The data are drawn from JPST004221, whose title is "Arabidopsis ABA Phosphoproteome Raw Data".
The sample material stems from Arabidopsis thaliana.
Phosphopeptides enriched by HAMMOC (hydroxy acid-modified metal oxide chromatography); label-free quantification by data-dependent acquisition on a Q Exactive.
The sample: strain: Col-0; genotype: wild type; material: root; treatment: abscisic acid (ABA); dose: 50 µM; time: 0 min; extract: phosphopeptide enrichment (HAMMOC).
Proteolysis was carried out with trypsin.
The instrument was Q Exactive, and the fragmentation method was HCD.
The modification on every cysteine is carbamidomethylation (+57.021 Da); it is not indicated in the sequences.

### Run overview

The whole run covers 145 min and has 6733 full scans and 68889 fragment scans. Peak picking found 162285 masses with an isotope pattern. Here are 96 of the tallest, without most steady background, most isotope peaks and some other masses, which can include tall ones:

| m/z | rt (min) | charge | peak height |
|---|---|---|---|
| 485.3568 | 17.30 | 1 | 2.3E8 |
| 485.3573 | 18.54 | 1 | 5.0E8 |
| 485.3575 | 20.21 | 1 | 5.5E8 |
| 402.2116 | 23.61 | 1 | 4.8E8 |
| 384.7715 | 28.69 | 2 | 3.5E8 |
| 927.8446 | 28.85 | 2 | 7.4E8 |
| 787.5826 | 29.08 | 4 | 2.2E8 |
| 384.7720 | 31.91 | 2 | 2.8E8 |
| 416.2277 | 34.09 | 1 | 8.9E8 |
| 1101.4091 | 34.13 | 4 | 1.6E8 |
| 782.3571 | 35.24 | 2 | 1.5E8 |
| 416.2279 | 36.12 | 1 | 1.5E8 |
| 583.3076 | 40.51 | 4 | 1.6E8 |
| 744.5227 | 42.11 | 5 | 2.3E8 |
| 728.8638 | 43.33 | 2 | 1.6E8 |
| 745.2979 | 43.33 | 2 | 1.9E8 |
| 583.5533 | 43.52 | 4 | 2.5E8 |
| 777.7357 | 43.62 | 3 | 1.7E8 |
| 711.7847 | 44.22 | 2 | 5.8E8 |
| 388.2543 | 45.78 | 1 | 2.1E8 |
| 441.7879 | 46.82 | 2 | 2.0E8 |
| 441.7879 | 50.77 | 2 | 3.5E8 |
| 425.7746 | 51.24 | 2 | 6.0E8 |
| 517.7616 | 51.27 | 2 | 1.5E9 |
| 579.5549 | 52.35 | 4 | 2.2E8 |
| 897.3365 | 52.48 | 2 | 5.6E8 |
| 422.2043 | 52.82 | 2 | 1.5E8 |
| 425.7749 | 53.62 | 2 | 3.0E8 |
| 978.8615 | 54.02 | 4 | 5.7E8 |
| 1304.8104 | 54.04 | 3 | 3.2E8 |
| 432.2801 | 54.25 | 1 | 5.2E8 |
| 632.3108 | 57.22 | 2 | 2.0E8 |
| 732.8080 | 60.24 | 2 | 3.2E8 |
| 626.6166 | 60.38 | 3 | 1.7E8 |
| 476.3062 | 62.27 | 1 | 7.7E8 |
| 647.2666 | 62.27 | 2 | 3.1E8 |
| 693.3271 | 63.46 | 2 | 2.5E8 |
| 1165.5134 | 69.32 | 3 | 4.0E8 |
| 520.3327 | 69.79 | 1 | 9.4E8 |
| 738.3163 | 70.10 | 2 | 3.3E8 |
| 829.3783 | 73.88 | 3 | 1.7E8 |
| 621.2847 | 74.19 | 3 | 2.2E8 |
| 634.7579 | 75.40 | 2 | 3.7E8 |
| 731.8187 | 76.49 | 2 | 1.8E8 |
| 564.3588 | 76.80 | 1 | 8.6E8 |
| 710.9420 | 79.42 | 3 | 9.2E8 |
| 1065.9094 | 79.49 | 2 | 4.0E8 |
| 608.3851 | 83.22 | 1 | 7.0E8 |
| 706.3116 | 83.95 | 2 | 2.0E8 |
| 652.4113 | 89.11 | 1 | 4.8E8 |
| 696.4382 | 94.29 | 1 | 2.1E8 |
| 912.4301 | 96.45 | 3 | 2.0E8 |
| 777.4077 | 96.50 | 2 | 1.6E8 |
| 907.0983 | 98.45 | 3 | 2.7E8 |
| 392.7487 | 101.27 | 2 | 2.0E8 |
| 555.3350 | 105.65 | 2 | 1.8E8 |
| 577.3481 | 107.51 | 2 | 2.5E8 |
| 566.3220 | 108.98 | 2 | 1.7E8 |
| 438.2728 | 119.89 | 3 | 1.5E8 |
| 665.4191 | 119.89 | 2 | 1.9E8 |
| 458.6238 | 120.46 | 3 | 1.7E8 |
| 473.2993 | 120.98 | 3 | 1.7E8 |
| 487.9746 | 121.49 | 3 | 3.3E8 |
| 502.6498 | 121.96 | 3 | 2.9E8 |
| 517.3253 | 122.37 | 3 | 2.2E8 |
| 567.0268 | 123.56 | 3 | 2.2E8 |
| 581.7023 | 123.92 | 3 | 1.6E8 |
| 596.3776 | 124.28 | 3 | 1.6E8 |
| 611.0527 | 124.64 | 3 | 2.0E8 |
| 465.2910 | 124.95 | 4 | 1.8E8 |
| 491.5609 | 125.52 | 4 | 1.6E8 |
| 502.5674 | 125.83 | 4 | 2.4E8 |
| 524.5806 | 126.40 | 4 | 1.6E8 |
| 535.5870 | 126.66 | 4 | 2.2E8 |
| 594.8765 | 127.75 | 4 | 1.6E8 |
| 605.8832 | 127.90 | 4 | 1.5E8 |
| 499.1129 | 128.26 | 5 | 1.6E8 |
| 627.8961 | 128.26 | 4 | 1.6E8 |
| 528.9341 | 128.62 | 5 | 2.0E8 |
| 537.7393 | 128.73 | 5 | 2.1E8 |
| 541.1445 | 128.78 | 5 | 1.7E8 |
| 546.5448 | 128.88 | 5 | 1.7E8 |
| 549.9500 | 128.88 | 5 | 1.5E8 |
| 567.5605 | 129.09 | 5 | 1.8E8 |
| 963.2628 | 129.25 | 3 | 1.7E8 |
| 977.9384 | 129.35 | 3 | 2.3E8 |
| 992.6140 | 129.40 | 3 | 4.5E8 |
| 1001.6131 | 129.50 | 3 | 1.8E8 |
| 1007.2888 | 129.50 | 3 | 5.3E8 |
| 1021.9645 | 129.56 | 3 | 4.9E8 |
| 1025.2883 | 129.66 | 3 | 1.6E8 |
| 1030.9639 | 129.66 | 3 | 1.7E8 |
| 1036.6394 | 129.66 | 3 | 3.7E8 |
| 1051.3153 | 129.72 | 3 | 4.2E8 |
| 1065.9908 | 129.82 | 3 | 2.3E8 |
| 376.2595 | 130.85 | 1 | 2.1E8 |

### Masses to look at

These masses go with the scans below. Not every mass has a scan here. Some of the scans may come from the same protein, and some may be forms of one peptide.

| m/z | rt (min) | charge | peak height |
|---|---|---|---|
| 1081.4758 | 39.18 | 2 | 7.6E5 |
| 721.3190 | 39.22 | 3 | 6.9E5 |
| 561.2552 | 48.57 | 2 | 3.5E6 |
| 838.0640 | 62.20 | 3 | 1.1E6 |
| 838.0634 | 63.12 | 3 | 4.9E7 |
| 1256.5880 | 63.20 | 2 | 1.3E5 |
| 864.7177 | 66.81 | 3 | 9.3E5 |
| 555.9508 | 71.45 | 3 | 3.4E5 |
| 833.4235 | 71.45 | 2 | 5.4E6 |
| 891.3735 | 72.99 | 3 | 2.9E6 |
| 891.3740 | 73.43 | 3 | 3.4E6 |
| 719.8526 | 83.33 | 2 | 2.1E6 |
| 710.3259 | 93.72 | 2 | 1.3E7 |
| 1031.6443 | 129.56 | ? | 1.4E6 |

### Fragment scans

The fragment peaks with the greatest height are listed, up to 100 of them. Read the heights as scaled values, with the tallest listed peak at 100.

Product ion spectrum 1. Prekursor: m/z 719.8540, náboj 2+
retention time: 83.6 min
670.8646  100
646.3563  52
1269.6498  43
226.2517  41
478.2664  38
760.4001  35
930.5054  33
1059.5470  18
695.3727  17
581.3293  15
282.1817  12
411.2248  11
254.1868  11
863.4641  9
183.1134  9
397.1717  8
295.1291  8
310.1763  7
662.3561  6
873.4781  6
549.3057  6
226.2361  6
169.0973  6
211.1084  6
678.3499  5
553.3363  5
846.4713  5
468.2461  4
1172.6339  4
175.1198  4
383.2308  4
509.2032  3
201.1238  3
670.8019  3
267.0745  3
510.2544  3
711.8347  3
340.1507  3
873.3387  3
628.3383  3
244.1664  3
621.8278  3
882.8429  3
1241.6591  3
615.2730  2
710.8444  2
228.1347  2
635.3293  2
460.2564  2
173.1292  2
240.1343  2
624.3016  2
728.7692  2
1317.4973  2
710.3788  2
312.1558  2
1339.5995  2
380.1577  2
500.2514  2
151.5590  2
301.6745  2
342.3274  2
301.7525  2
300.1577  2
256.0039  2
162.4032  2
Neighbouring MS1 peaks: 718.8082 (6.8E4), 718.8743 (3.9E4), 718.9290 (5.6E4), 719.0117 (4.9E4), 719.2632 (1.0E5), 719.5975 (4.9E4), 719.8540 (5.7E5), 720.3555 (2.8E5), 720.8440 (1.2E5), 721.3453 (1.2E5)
Proposed peptides:
1. VS(ph)LEGLNPAPAYK, probability 99%
From: hypothetical protein (AXX17_At3g04570, A0A384LLQ1)
Fragment matches: precursor-H3PO4^2 (670.8646), y6 (646.3563), y4 (478.2664), y7 (760.4001), y9 (930.5054), y10 (1059.5470), b7-H3PO4 (695.3727), b6-H3PO4 (581.3293), b3-H3PO4 (282.1817), b4-H3PO4 (411.2248), b9-H3PO4 (863.4641), y2 (310.1763), y8 (873.4781), y5 (549.3057), b2-H3PO4 (169.0973), b5-H3PO4 (468.2461), y11 (1172.6339), b4 (509.2032), b2 (267.0745), y12-H3PO4 (1241.6591), precursor-H2O^2 (710.8444), LN internal (228.1347), y4-H2O (460.2564), APA internal (240.1343), b3 (380.1577), PAPAY internal (500.2514), LEG internal (300.1577)

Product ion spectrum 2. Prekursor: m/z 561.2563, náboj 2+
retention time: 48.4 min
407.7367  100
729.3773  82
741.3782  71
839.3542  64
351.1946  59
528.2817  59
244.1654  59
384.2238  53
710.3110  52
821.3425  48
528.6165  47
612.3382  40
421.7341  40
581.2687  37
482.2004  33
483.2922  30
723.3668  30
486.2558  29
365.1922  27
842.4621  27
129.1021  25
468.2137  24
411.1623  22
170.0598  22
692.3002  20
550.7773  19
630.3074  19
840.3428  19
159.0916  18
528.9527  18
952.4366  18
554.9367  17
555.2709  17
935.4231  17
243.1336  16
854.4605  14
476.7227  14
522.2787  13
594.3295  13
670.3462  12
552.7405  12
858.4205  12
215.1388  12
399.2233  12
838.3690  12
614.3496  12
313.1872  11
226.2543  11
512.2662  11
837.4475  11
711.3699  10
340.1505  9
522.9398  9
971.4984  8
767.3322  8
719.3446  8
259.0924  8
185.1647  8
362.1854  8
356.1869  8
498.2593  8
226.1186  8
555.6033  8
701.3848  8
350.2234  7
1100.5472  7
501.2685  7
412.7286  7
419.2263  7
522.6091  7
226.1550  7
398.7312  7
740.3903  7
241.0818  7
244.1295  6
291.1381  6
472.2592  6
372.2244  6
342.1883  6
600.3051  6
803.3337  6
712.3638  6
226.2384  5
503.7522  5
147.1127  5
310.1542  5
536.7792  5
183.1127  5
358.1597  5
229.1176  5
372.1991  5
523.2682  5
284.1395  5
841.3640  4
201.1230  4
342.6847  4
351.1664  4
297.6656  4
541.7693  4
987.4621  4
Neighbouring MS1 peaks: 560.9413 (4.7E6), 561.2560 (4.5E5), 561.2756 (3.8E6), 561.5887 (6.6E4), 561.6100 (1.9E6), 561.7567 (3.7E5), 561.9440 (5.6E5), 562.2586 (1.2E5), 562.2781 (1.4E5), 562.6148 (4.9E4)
Proposed peptides:
1. WPAEVQS(ph)PK, probability 99%
From: hypothetical protein (AXX17_At3g04570, A0A384LLQ1)
Fragment matches: y2 (244.1654), y7-NH3 (821.3425), y1-H2O (129.1021), y8^2 (468.2137), y3 (411.1623), imm W (159.0916), y8 (935.4231), precursor-NH3^2 (552.7405), y7 (838.3690), y3-H3PO4 (313.1872), precursor-H3PO4^2 (512.2662), y8-H3PO4 (837.4475), y6 (767.3322), y8-H3PO4^2 (419.2263), y2-H2O (226.1550), y7-H3PO4 (740.3903), y1 (147.1127), b2 (284.1395)

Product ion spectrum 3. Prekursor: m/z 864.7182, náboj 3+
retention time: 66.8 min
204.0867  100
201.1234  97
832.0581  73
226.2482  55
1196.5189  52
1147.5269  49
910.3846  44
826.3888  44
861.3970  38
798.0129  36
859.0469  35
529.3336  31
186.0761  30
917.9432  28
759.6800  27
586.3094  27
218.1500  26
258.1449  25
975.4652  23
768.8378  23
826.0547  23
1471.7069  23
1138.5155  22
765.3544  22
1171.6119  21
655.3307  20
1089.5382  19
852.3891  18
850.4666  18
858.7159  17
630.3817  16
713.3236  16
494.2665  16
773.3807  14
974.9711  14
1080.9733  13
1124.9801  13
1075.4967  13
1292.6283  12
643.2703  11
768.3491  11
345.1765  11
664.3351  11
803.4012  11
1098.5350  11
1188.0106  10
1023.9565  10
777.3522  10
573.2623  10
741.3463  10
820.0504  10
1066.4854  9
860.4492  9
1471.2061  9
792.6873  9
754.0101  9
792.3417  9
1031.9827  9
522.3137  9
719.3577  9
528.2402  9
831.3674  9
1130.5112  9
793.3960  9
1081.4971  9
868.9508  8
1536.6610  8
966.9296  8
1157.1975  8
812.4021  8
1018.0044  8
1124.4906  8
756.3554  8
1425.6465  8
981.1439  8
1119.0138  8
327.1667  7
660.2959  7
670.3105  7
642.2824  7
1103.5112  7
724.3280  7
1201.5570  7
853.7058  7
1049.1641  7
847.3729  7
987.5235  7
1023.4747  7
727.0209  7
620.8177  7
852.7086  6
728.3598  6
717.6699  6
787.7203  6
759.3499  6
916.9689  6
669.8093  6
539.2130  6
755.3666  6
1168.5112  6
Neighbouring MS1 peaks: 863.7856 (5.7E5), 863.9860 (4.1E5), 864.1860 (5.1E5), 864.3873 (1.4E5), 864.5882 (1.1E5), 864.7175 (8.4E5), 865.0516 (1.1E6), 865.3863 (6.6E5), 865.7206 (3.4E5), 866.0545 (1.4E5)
Proposed peptides:
1. TVGSSNNIS(ph)VQSS(ph)PSHGYTPTIAK, probability 98%
From: hypothetical protein (AXX17_At3g04570, A0A384LLQ1)
Fragment matches: b2 (201.1234), precursor-H3PO4^3 (832.0581), y22^2 (1196.5189), y22-H3PO4^2 (1147.5269), y16^2 (910.3846), y16-H3PO4^2 (861.3970), y22^3 (798.0129), precursor-NH3^3 (859.0469), y5 (529.3336), y17-H3PO4^2 (917.9432), y11^2 (586.3094), y2 (218.1500), b3 (258.1449), y18-H3PO4^2 13C (975.4652), y14-NH3^2 (768.8378), y11 (1171.6119), y8 (850.4666), precursor-H2O^3 (858.7159), y6 (630.3817), y13^2 (713.3236), y9^2 (494.2665), b8 (773.3807), y18-H3PO4^2 (974.9711), y19^2 (1080.9733), y20-H3PO4^2 (1075.4967), b7-NH3 (643.2703), y14-H2O^2 (768.3491), b4 (345.1765), y13-H3PO4^2 (664.3351), b22^2 (1188.0106), y18^2 (1023.9565), y14^2 (777.3522), y19-H3PO4^2 (1031.9827), b6-H2O (528.2402), y14-NH3 (1536.6610), y17^2 (966.9296), y20^2 (1124.4906), b8-NH3 (756.3554), y13 (1425.6465), y21-H3PO4^2 (1119.0138), b4-H2O (327.1667), b7 (660.2959), y12^2 13C (670.3105), b7-H2O (642.2824), y9 (987.5235), y12-H3PO4^2 (620.8177), y14-H3PO4^2 (728.3598), y12^2 (669.8093), b8-H2O (755.3666)

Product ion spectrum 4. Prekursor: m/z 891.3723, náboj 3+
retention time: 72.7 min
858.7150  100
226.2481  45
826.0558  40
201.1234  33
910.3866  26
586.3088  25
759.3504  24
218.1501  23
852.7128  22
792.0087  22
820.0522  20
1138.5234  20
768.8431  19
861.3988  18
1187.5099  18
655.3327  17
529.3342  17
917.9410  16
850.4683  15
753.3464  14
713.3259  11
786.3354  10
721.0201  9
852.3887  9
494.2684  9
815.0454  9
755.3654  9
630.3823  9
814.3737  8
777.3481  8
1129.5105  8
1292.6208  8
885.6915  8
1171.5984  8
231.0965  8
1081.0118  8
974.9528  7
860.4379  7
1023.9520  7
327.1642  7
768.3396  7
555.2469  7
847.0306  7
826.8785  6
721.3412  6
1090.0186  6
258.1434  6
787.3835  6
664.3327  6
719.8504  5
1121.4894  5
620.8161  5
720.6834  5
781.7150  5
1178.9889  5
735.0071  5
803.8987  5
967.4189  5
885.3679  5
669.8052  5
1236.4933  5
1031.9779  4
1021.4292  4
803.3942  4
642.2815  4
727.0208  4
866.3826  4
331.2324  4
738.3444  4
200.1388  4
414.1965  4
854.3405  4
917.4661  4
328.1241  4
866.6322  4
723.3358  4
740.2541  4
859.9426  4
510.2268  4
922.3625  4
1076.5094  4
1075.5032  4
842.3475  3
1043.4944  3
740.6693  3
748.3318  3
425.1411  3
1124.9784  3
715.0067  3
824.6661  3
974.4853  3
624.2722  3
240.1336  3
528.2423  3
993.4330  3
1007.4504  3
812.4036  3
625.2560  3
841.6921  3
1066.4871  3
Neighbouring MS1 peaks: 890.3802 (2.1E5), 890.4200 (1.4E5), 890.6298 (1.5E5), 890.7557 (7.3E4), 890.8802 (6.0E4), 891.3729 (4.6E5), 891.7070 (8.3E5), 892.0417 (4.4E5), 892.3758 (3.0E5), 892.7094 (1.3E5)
Relative to scan 3, this peptide measures about 79.96 Da heavier. Shared peaks include that scan's y9^2, y11, y11^2, y12^2, y13^2, y14^2, y16^2 and y18^2. Moved by the same mass, divided by the ion's charge: scan 3's b4 to 425.1411, b7 to 740.2541, y22^2 to 1236.4933, y22^3 to 824.6661.
Proposed peptides:
1. TVGS(ph)SNNIS(ph)VQSS(ph)PSHGYTPTIAK, probability 90%
2. TVGSS(ph)NNIS(ph)VQSS(ph)PSHGYTPTIAK, probability 5%
From: hypothetical protein (AXX17_At3g04570, A0A384LLQ1)
Fragment matches (top candidate): precursor-H3PO4^3 (858.7150), b2 (201.1234), y16^2 (910.3866), y11^2 (586.3088), y2 (218.1501), y14-NH3^2 (768.8431), y16-H3PO4^2 (861.3988), y22-H3PO4^2 (1187.5099), y5 (529.3342), y17-H3PO4^2 (917.9410), y8 (850.4683), y13^2 (713.3259), y9^2 (494.2684), b8-H3PO4 (755.3654), y6 (630.3823), y14^2 (777.3481), precursor-NH3^3 (885.6915), y11 (1171.5984), y18-H3PO4^2 (974.9528), y18^2 (1023.9520), b4-H3PO4 (327.1642), y14-H2O^2 (768.3396), y15^2 (826.8785), b3 (258.1434), y13-H3PO4^2 (664.3327), y12-H3PO4^2 (620.8161), b22-H3PO4^2 (1178.9889), precursor-H2O^3 (885.3679), y12^2 (669.8052), y22^2 (1236.4933), y19-H3PO4^2 (1031.9779), b10-H3PO4 (1021.4292), b7-H3PO4 (642.2815), y3 (331.2324), y2-H2O (200.1388), b5-H3PO4 (414.1965), b7 (740.2541), b9-H3PO4 (922.3625), y20-H3PO4^2 (1075.5032), b4 (425.1411), y22^3 (824.6661), b3-H2O (240.1336), b6-H3PO4 (528.2423)

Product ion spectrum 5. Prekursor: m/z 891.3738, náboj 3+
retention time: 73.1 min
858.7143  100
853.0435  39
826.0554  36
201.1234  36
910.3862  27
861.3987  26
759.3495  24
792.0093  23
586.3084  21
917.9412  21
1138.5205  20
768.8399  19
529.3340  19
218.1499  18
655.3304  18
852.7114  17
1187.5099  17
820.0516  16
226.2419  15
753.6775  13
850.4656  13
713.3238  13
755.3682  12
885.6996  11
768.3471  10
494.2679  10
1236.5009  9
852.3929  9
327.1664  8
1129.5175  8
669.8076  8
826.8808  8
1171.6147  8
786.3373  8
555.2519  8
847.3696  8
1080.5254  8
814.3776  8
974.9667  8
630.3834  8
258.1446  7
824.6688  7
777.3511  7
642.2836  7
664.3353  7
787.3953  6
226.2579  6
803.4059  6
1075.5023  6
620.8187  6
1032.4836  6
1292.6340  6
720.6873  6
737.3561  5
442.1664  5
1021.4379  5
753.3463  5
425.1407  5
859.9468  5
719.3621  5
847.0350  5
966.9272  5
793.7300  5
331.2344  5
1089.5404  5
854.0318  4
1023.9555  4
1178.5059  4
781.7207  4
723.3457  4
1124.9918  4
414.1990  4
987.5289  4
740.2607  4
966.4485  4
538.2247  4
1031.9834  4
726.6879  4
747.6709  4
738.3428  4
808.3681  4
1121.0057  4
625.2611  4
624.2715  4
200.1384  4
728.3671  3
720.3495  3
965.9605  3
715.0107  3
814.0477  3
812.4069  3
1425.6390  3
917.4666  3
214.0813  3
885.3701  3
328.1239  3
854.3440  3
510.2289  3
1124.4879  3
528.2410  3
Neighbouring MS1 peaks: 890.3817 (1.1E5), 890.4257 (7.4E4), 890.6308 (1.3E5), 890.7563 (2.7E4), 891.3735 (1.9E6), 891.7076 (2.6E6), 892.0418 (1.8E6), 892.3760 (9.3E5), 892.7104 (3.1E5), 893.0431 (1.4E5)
The same precursor as scan 4 and at about the same time. Recurring here: scan 4's y12^2, y13^2, y14^2, y15^2, y16^2, y18^2, y22^2 and y22^3.
Proposed peptides:
1. TVGS(ph)SNNIS(ph)VQSS(ph)PSHGYTPTIAK, probability 95%
From: hypothetical protein (AXX17_At3g04570, A0A384LLQ1)
Fragment matches: precursor-H3PO4^3 (858.7143), b2 (201.1234), y16^2 (910.3862), y16-H3PO4^2 (861.3987), y11^2 (586.3084), y17-H3PO4^2 (917.9412), y14-NH3^2 (768.8399), y5 (529.3340), y2 (218.1499), y22-H3PO4^2 (1187.5099), y8 (850.4656), y13^2 (713.3238), b8-H3PO4 (755.3682), precursor-NH3^3 (885.6996), y14-H2O^2 (768.3471), y9^2 (494.2679), y22^2 (1236.5009), b4-H3PO4 (327.1664), y12^2 (669.8076), y15^2 (826.8808), y11 (1171.6147), y18-H3PO4^2 (974.9667), y6 (630.3834), b3 (258.1446), y22^3 (824.6688), y14^2 (777.3511), b7-H3PO4 (642.2836), y13-H3PO4^2 (664.3353), y20-H3PO4^2 (1075.5023), y12-H3PO4^2 (620.8187), y19-H3PO4^2 13C (1032.4836), b10-H3PO4 (1021.4379), b4 (425.1407), y17^2 (966.9272), y3 (331.2344), y18^2 (1023.9555), y20^2 13C (1124.9918), b5-H3PO4 (414.1990), y9 (987.5289), b7 (740.2607), y19-H3PO4^2 (1031.9834), y2-H2O (200.1384), y14-H3PO4^2 (728.3671), y13 (1425.6390), precursor-H2O^3 (885.3701), y20^2 (1124.4879), b6-H3PO4 (528.2410)

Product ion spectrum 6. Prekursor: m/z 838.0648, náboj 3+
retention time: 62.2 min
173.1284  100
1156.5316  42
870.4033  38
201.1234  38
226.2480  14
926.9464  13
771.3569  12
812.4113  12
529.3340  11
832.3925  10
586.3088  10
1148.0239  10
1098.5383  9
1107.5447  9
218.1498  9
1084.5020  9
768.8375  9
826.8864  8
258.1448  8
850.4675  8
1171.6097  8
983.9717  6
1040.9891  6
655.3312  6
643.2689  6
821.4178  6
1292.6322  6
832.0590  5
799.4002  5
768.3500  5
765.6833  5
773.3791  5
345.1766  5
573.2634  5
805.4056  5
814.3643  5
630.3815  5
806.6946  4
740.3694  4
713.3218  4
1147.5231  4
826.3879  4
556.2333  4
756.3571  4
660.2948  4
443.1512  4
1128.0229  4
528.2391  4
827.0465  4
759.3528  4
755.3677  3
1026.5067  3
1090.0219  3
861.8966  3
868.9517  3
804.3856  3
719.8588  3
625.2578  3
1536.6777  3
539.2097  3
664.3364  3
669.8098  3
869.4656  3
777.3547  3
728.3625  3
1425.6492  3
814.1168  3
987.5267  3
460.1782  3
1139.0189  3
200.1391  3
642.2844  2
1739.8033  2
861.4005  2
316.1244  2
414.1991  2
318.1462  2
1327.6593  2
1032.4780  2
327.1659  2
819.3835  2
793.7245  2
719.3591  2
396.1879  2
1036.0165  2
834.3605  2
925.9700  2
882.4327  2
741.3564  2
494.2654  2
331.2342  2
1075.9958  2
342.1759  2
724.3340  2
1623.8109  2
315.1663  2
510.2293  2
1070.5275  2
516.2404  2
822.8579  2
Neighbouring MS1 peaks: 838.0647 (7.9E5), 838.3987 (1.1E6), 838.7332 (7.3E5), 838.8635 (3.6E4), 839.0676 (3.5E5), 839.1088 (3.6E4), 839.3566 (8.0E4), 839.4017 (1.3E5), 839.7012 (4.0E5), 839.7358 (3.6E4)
Relative to scan 3, this peptide measures about 79.96 Da lighter. Shared peaks include that scan's y9, y9^2, y11, y11^2, y12^2, y13, y13^2 and y14^2. Shifted by that mass, divided by the ion's charge: scan 3's b22^2 to 1148.0239, y16^2 to 870.4033, y17^2 to 926.9464, y18^2 to 983.9717, y19^2 to 1040.9891.
Proposed peptides:
1. TVGSSNNISVQSS(ph)PSHGYTPTIAK, probability 95%
From: hypothetical protein (AXX17_At3g04570, A0A384LLQ1)
Fragment matches: a2 (173.1284), y22^2 (1156.5316), y16^2 (870.4033), b2 (201.1234), y17^2 (926.9464), y22^3 (771.3569), y5 (529.3340), precursor-NH3^3 (832.3925), y11^2 (586.3088), b22^2 (1148.0239), y22-H3PO4^2 (1107.5447), y2 (218.1498), y20^2 (1084.5020), y14-NH3^2 (768.8375), y15^2 (826.8864), b3 (258.1448), y8 (850.4675), y11 (1171.6097), y18^2 (983.9717), y19^2 (1040.9891), b7-NH3 (643.2689), y16-H3PO4^2 (821.4178), precursor-H2O^3 (832.0590), y14-H2O^2 (768.3500), b8 (773.3791), b4 (345.1766), precursor-H3PO4^3 (805.4056), y6 (630.3815), y13^2 (713.3218), y22-H2O^2 (1147.5231), b8-NH3 (756.3571), b7 (660.2948), y21^2 (1128.0229), b6-H2O (528.2391), b8-H2O (755.3677), y16-NH3^2 (861.8966), y14-NH3 (1536.6777), y13-H3PO4^2 (664.3364), y12^2 (669.8098), y14^2 (777.3547), y14-H3PO4^2 (728.3625), y13 (1425.6492), y9 (987.5267), b22-H2O^2 (1139.0189), y2-H2O (200.1391), b7-H2O (642.2844), y16 (1739.8033), y16-H2O^2 (861.4005), SNN internal (316.1244), b5-H2O (414.1991), y13-H3PO4 (1327.6593), y19-NH3^2 (1032.4780), b4-H2O (327.1659), y9^2 (494.2654), y3 (331.2342), y20-NH3^2 (1075.9958), NNI internal (342.1759), NIS internal (315.1663), b16-H2O^2 (822.8579)

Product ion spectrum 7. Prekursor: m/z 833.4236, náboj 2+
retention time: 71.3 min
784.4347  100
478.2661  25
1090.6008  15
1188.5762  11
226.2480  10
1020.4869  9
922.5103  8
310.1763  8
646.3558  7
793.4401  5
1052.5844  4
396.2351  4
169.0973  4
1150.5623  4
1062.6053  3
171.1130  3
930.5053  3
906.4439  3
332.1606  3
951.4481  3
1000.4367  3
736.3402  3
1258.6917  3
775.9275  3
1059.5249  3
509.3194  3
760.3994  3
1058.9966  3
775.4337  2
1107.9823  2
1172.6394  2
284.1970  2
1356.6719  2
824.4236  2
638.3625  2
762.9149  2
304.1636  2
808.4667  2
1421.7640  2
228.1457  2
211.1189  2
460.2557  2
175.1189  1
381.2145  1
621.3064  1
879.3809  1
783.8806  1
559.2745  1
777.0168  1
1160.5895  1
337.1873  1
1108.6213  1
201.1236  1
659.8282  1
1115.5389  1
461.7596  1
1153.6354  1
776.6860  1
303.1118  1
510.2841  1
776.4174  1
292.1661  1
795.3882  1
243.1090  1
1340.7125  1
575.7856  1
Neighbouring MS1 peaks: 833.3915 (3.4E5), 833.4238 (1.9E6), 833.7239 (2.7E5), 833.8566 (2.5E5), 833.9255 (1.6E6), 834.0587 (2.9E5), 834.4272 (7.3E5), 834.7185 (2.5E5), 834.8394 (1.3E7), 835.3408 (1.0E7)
Relative to scan 1, this peptide measures about 227.14 Da heavier. Recurring here: scan 1's y2, y4, y6, y7, y9 and y11. Moved by the same mass: that scan's b4 to 736.3402 (b6 here).
Proposed peptides:
1. ARVS(ph)LEGLNPAPAYK, probability 99%
From: hypothetical protein (AXX17_At3g04570, A0A384LLQ1)
Fragment matches: precursor-H3PO4^2 (784.4347), y4 (478.2661), b11-H3PO4 (1090.6008), b11 (1188.5762), b9 (1020.4869), b9-H3PO4 (922.5103), y2 (310.1763), y6 (646.3558), b4-H3PO4 (396.2351), PA internal (169.0973), GL internal (171.1130), y9 (930.5053), b8 (906.4439), PAY internal (332.1606), b6 (736.3402), b13-H3PO4 (1258.6917), b5-H3PO4 (509.3194), y7 (760.3994), y11 (1172.6394), b13 (1356.6719), precursor-H2O^2 (824.4236), b6-H3PO4 (638.3625), b8-H3PO4 (808.4667), b14-H3PO4 (1421.7640), b2 (228.1457), b2-NH3 (211.1189), y4-H2O (460.2557), y3 (381.2145), b10^2 (559.2745), a11 (1160.5895), PAPA internal (337.1873), b9-H3PO4^2 (461.7596), b10-H3PO4^2 (510.2841), y2-H2O (292.1661), y13-H3PO4 (1340.7125)

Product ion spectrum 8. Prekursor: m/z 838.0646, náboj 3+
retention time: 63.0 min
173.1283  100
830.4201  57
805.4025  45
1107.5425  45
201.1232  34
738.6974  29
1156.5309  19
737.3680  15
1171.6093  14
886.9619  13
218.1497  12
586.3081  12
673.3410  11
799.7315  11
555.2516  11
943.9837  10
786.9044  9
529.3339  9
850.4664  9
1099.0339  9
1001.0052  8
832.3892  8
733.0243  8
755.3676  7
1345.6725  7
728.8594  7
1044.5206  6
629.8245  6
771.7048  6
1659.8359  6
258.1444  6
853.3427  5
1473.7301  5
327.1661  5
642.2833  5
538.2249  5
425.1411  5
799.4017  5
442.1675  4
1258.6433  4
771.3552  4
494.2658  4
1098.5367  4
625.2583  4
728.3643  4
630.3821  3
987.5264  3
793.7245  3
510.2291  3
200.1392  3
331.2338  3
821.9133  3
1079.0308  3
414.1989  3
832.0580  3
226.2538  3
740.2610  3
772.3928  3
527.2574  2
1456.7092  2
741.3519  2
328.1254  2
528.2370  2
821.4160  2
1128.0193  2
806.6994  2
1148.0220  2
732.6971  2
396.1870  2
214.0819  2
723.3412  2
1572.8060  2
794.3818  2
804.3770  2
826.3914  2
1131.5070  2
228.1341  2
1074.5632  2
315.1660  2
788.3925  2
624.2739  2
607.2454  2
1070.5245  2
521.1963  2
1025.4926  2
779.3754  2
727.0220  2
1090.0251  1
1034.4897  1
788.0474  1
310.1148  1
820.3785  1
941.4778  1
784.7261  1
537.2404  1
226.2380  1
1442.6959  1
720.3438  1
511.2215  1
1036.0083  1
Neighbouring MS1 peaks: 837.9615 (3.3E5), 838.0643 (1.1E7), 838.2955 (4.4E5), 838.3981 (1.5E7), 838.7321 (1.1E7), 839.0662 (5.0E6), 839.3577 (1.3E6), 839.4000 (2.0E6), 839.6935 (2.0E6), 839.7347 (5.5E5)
Same precursor as scan 6. A modification may sit on another residue here, which would move the fragments between the two sites. Shared peaks include scan 6's y8, y9, y9^2, y11, y11^2, y21^2, y22^2 and y22^3.
Proposed peptides:
1. TVGS(ph)SNNISVQSSPSHGYTPTIAK, probability 98%
From: hypothetical protein (AXX17_At3g04570, A0A384LLQ1)
Fragment matches: a2 (173.1283), y16^2 (830.4201), precursor-H3PO4^3 (805.4025), y22-H3PO4^2 (1107.5425), b2 (201.1232), y22^2 (1156.5309), y14^2 (737.3680), y11 (1171.6093), y17^2 (886.9619), y2 (218.1497), y11^2 (586.3081), y13^2 (673.3410), y18^2 (943.9837), y15^2 (786.9044), y5 (529.3339), y8 (850.4664), b22-H3PO4^2 (1099.0339), y19^2 (1001.0052), precursor-NH3^3 (832.3892), b8-H3PO4 (755.3676), y13 (1345.6725), y14-NH3^2 (728.8594), y20^2 (1044.5206), y12^2 (629.8245), y16 (1659.8359), b3 (258.1444), b8 (853.3427), y14 (1473.7301), b4-H3PO4 (327.1661), b7-H3PO4 (642.2833), b4 (425.1411), y12 (1258.6433), y22^3 (771.3552), y9^2 (494.2658), y14-H2O^2 (728.3643), y6 (630.3821), y9 (987.5264), y2-H2O (200.1392), y3 (331.2338), y16-NH3^2 (821.9133), y21-H3PO4^2 (1079.0308), b5-H3PO4 (414.1989), precursor-H2O^3 (832.0580), b7 (740.2610), y14-NH3 (1456.7092), b6-H3PO4 (528.2370), y16-H2O^2 (821.4160), y21^2 (1128.0193), b22^2 (1148.0220), y15 (1572.8060), y23^3 (804.3770), NI internal (228.1341), y10 (1074.5632), NIS internal (315.1660), y20-NH3^2 (1036.0083)

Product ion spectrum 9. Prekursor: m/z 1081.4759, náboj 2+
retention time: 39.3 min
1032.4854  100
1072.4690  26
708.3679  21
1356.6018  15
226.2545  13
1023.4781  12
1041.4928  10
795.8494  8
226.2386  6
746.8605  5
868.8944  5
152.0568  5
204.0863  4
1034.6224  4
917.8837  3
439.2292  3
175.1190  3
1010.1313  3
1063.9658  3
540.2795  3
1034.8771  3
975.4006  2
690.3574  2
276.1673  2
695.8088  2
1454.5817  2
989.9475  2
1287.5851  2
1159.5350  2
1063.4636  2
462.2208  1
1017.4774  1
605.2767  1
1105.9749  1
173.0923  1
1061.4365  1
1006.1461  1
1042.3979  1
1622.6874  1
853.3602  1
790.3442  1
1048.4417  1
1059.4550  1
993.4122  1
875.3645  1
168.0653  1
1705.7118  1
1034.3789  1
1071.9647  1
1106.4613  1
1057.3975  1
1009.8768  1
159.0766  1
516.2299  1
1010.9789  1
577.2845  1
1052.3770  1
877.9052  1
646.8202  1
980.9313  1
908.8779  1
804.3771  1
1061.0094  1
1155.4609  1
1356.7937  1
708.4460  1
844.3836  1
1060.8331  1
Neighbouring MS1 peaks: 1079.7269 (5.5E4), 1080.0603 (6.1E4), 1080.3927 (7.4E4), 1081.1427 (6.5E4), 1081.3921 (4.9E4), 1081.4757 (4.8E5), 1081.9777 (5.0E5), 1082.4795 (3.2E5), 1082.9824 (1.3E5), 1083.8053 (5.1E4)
Proposed peptides:
1. LVDEDAESSGRQS(ph)PATYTR, probability 99%
From: ARM repeat superfamily protein (At1g12930, F4HNZ9)
Fragment matches: precursor-H3PO4^2 (1032.4854), precursor-H2O^2 (1072.4690), y6 (708.3679), b13-H3PO4 (1356.6018), y14^2 (795.8494), y14-H3PO4^2 (746.8605), y16-H3PO4^2 (868.8944), y16^2 (917.8837), y3 (439.2292), y1 (175.1190), y4 (540.2795), y17^2 (975.4006), y6-H2O (690.3574), y2 (276.1673), y12^2 (695.8088), b13 (1454.5817), b12 (1287.5851), b11 (1159.5350), AT internal (173.0923), b15 (1622.6874), y15^2 (853.3602), y7 (875.3645), y15 (1705.7118), y12-H3PO4^2 (646.8202), y16-H2O^2 (908.8779), y15-H3PO4^2 (804.3771)

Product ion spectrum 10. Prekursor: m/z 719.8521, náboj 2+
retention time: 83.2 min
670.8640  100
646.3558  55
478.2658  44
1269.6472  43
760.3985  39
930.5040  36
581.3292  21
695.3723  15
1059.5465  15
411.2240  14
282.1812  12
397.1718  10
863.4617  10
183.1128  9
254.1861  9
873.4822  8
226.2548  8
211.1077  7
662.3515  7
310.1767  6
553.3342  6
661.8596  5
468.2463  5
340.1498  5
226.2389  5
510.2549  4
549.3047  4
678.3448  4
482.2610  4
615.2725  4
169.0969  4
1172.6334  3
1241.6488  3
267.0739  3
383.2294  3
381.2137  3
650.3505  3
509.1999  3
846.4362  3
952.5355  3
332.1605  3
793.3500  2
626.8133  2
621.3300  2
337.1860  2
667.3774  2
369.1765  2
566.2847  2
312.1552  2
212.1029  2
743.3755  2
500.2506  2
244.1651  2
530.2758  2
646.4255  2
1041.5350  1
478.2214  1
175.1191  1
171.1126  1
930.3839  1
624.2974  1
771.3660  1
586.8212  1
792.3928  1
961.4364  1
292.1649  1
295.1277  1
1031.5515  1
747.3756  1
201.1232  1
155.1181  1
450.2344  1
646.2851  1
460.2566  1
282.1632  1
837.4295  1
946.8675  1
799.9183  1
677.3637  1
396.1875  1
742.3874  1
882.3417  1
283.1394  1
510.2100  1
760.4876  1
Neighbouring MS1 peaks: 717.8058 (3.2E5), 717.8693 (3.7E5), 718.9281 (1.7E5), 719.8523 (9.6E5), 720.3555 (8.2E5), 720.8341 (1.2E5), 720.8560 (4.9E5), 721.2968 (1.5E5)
Same precursor as scan 1 and at about the same time. Recurring here: that scan's y4, y5, y6, y7, y8, y9, y10 and y11.
Proposed peptides:
1. VS(ph)LEGLNPAPAYK, probability 99%
From: hypothetical protein (AXX17_At3g04570, A0A384LLQ1)
Fragment matches: precursor-H3PO4^2 (670.8640), y6 (646.3558), y4 (478.2658), y7 (760.3985), y9 (930.5040), b6-H3PO4 (581.3292), b7-H3PO4 (695.3723), y10 (1059.5465), b4-H3PO4 (411.2240), b3-H3PO4 (282.1812), b9-H3PO4 (863.4617), y8 (873.4822), y2 (310.1767), b5-H3PO4 (468.2463), y5 (549.3047), b2-H3PO4 (169.0969), y11 (1172.6334), y12-H3PO4 (1241.6488), b2 (267.0739), y3 (381.2137), b4 (509.1999), PAY internal (332.1605), b7 (793.3500), y12-H3PO4^2 (621.3300), PAPA internal (337.1860), NP internal (212.1029), y7-NH3 (743.3755), PAPAY internal (500.2506), y10^2 (530.2758), y10-H2O (1041.5350), GL internal (171.1126), y11^2 (586.8212), b9 (961.4364), y2-H2O (292.1649), b11-H3PO4 (1031.5515), y4-H2O (460.2566), NPA internal (283.1394)

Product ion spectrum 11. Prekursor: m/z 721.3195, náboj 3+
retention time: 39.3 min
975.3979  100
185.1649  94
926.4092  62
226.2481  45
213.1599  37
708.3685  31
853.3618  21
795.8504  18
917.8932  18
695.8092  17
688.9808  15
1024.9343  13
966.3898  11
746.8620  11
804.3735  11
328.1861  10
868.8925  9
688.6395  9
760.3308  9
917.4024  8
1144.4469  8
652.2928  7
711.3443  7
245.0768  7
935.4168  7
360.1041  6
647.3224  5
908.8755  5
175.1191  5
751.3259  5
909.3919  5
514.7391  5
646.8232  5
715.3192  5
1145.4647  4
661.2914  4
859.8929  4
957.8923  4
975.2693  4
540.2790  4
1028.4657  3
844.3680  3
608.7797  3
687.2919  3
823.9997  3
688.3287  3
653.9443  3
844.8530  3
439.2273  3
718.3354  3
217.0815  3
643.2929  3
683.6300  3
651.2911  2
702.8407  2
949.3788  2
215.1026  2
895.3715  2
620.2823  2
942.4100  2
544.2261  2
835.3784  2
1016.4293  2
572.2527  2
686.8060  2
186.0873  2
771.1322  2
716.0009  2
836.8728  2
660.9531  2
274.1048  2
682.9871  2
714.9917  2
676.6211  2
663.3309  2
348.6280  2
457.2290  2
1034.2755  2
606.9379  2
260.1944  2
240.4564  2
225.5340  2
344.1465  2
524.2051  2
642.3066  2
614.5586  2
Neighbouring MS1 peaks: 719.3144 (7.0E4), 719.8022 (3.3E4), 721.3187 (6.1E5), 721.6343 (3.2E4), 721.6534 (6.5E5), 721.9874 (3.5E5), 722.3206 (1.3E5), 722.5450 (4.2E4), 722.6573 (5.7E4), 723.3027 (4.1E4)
The same neutral mass as scan 9, at another charge and at about the same time. Recurring here: that scan's y1, y3, y4, y6, y12^2, y14^2, y15^2 and y17^2.
Proposed peptides:
1. LVDEDAESSGRQS(ph)PATYTR, probability 95%
From: ARM repeat superfamily protein (At1g12930, F4HNZ9)
Fragment matches: y17^2 (975.3979), a2 (185.1649), y17-H3PO4^2 (926.4092), b2 (213.1599), y6 (708.3685), y15^2 (853.3618), y14^2 (795.8504), y12^2 (695.8092), y18^2 (1024.9343), y17-H2O^2 (966.3898), y14-H3PO4^2 (746.8620), y15-H3PO4^2 (804.3735), b3 (328.1861), y16-H3PO4^2 (868.8925), y13^2 (760.3308), y11^2 (652.2928), y13-H3PO4^2 (711.3443), DE internal (245.0768), DED internal (360.1041), y12-H3PO4^2 13C (647.3224), y16-H2O^2 (908.8755), y1 (175.1191), y13-H2O^2 (751.3259), y12-H3PO4^2 (646.8232), precursor-H2O^3 (715.3192), y4 (540.2790), y10^2 (608.7797), y12-NH3^2 (687.2919), y15-NH3^2 (844.8530), y3 (439.2273), ES internal (217.0815), b6 (643.2929), VD internal (215.1026), b5 (572.2527), y12-H2O^2 (686.8060), b4 (457.2290), VDE internal (344.1465)

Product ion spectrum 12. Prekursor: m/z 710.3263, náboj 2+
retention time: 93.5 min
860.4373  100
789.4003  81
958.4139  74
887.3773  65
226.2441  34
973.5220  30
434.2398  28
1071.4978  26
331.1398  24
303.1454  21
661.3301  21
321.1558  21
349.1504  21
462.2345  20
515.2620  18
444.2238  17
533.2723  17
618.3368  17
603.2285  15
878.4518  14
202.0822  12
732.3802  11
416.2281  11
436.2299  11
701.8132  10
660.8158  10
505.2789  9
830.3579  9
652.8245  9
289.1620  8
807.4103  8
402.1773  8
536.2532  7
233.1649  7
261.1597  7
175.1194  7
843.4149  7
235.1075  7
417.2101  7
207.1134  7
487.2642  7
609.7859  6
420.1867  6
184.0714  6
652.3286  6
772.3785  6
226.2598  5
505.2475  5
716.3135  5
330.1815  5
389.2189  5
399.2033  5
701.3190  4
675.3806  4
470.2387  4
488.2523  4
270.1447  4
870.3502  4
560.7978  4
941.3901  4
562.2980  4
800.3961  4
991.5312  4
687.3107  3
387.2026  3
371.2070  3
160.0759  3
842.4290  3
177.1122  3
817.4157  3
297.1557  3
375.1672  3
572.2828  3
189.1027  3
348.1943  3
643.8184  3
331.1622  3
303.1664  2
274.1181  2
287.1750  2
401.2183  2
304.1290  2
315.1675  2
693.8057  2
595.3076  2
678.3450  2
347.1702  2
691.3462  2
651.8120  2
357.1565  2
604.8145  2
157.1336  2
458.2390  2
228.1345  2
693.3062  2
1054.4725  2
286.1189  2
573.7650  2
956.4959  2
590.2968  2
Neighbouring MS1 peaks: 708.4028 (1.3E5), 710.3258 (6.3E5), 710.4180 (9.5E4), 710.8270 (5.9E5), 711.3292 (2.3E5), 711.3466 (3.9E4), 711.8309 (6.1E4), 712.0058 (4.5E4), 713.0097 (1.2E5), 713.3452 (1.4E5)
Proposed peptides:
1. GGSFLAGNLS(ph)FNR, probability 99%
From: hypothetical protein (AXX17_At3g04570, A0A384LLQ1)
Fragment matches: y8-H3PO4 (860.4373), y7-H3PO4 (789.4003), y8 (958.4139), y7 (887.3773), y9-H3PO4 (973.5220), a5 (434.2398), y9 (1071.4978), b4-H2O (331.1398), precursor-H3PO4^2 (661.3301), a4 (321.1558), b4 (349.1504), b5 (462.2345), b6-H2O (515.2620), b5-H2O (444.2238), b6 (533.2723), y5-H3PO4 (618.3368), y4 (603.2285), b3 (202.0822), y6-H3PO4 (732.3802), y3 (436.2299), precursor-NH3^2 (701.8132), a6 (505.2789), y6 (830.3579), y2 (289.1620), y9^2 (536.2532), FL-CO internal (233.1649), FL internal (261.1597), y1 (175.1194), SF internal (235.1075), SF-CO internal (207.1134), y9-H3PO4^2 (487.2642), y10^2 (609.7859), b3-H2O (184.0714), y4-H3PO4 (505.2475), y5 (716.3135), SFL-H2O internal (330.1815), FLAG internal (389.2189), precursor-H2O^2 (701.3190), y7-NH3 (870.3502), y10-H3PO4^2 (560.7978), y8-NH3 (941.3901), a7 (562.2980), b9-NH3 (800.3961), b8-NH3 (687.3107), b9 (817.4157), b7-H2O (572.2828), SFL internal (348.1943), NL internal (228.1345), y9-NH3 (1054.4725), b7 (590.2968)

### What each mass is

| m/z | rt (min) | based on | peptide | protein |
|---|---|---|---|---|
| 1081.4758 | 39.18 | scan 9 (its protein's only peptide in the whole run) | LVDEDAESSGRQS(ph)PATYTR | ARM repeat superfamily protein (F4HNZ9) (rests on one peptide) |
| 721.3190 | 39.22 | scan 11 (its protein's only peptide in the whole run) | LVDEDAESSGRQS(ph)PATYTR | ARM repeat superfamily protein (F4HNZ9) (rests on one peptide) |
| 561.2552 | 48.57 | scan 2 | WPAEVQS(ph)PK | hypothetical protein (A0A384LLQ1) |
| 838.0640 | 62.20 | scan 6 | TVGSSNNISVQSS(ph)PSHGYTPTIAK | hypothetical protein (A0A384LLQ1) |
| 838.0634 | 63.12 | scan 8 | TVGS(ph)SNNISVQSSPSHGYTPTIAK | hypothetical protein (A0A384LLQ1) |
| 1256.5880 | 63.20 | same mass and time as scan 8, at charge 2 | TVGS(ph)SNNISVQSSPSHGYTPTIAK | hypothetical protein (A0A384LLQ1) |
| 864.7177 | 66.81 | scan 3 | TVGSSNNIS(ph)VQSS(ph)PSHGYTPTIAK | hypothetical protein (A0A384LLQ1) |
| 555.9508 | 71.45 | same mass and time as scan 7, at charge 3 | ARVS(ph)LEGLNPAPAYK | hypothetical protein (A0A384LLQ1) |
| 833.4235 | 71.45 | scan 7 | ARVS(ph)LEGLNPAPAYK | hypothetical protein (A0A384LLQ1) |
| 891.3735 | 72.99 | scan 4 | TVGS(ph)SNNIS(ph)VQSS(ph)PSHGYTPTIAK (site uncertain) | hypothetical protein (A0A384LLQ1) |
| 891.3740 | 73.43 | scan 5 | TVGS(ph)SNNIS(ph)VQSS(ph)PSHGYTPTIAK | hypothetical protein (A0A384LLQ1) |
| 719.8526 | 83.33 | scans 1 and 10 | VS(ph)LEGLNPAPAYK | hypothetical protein (A0A384LLQ1) |
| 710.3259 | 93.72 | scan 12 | GGSFLAGNLS(ph)FNR | hypothetical protein (A0A384LLQ1) |
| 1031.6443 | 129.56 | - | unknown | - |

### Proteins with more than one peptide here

- Scans 1, 2, 3, 4, 5, 6, 7, 8, 10 and 12: 5 peptides of hypothetical protein (AXX17_At3g04570, A0A384LLQ1). These scans cover residues 187-210, 363-371 and 377-404 of its 753 residues.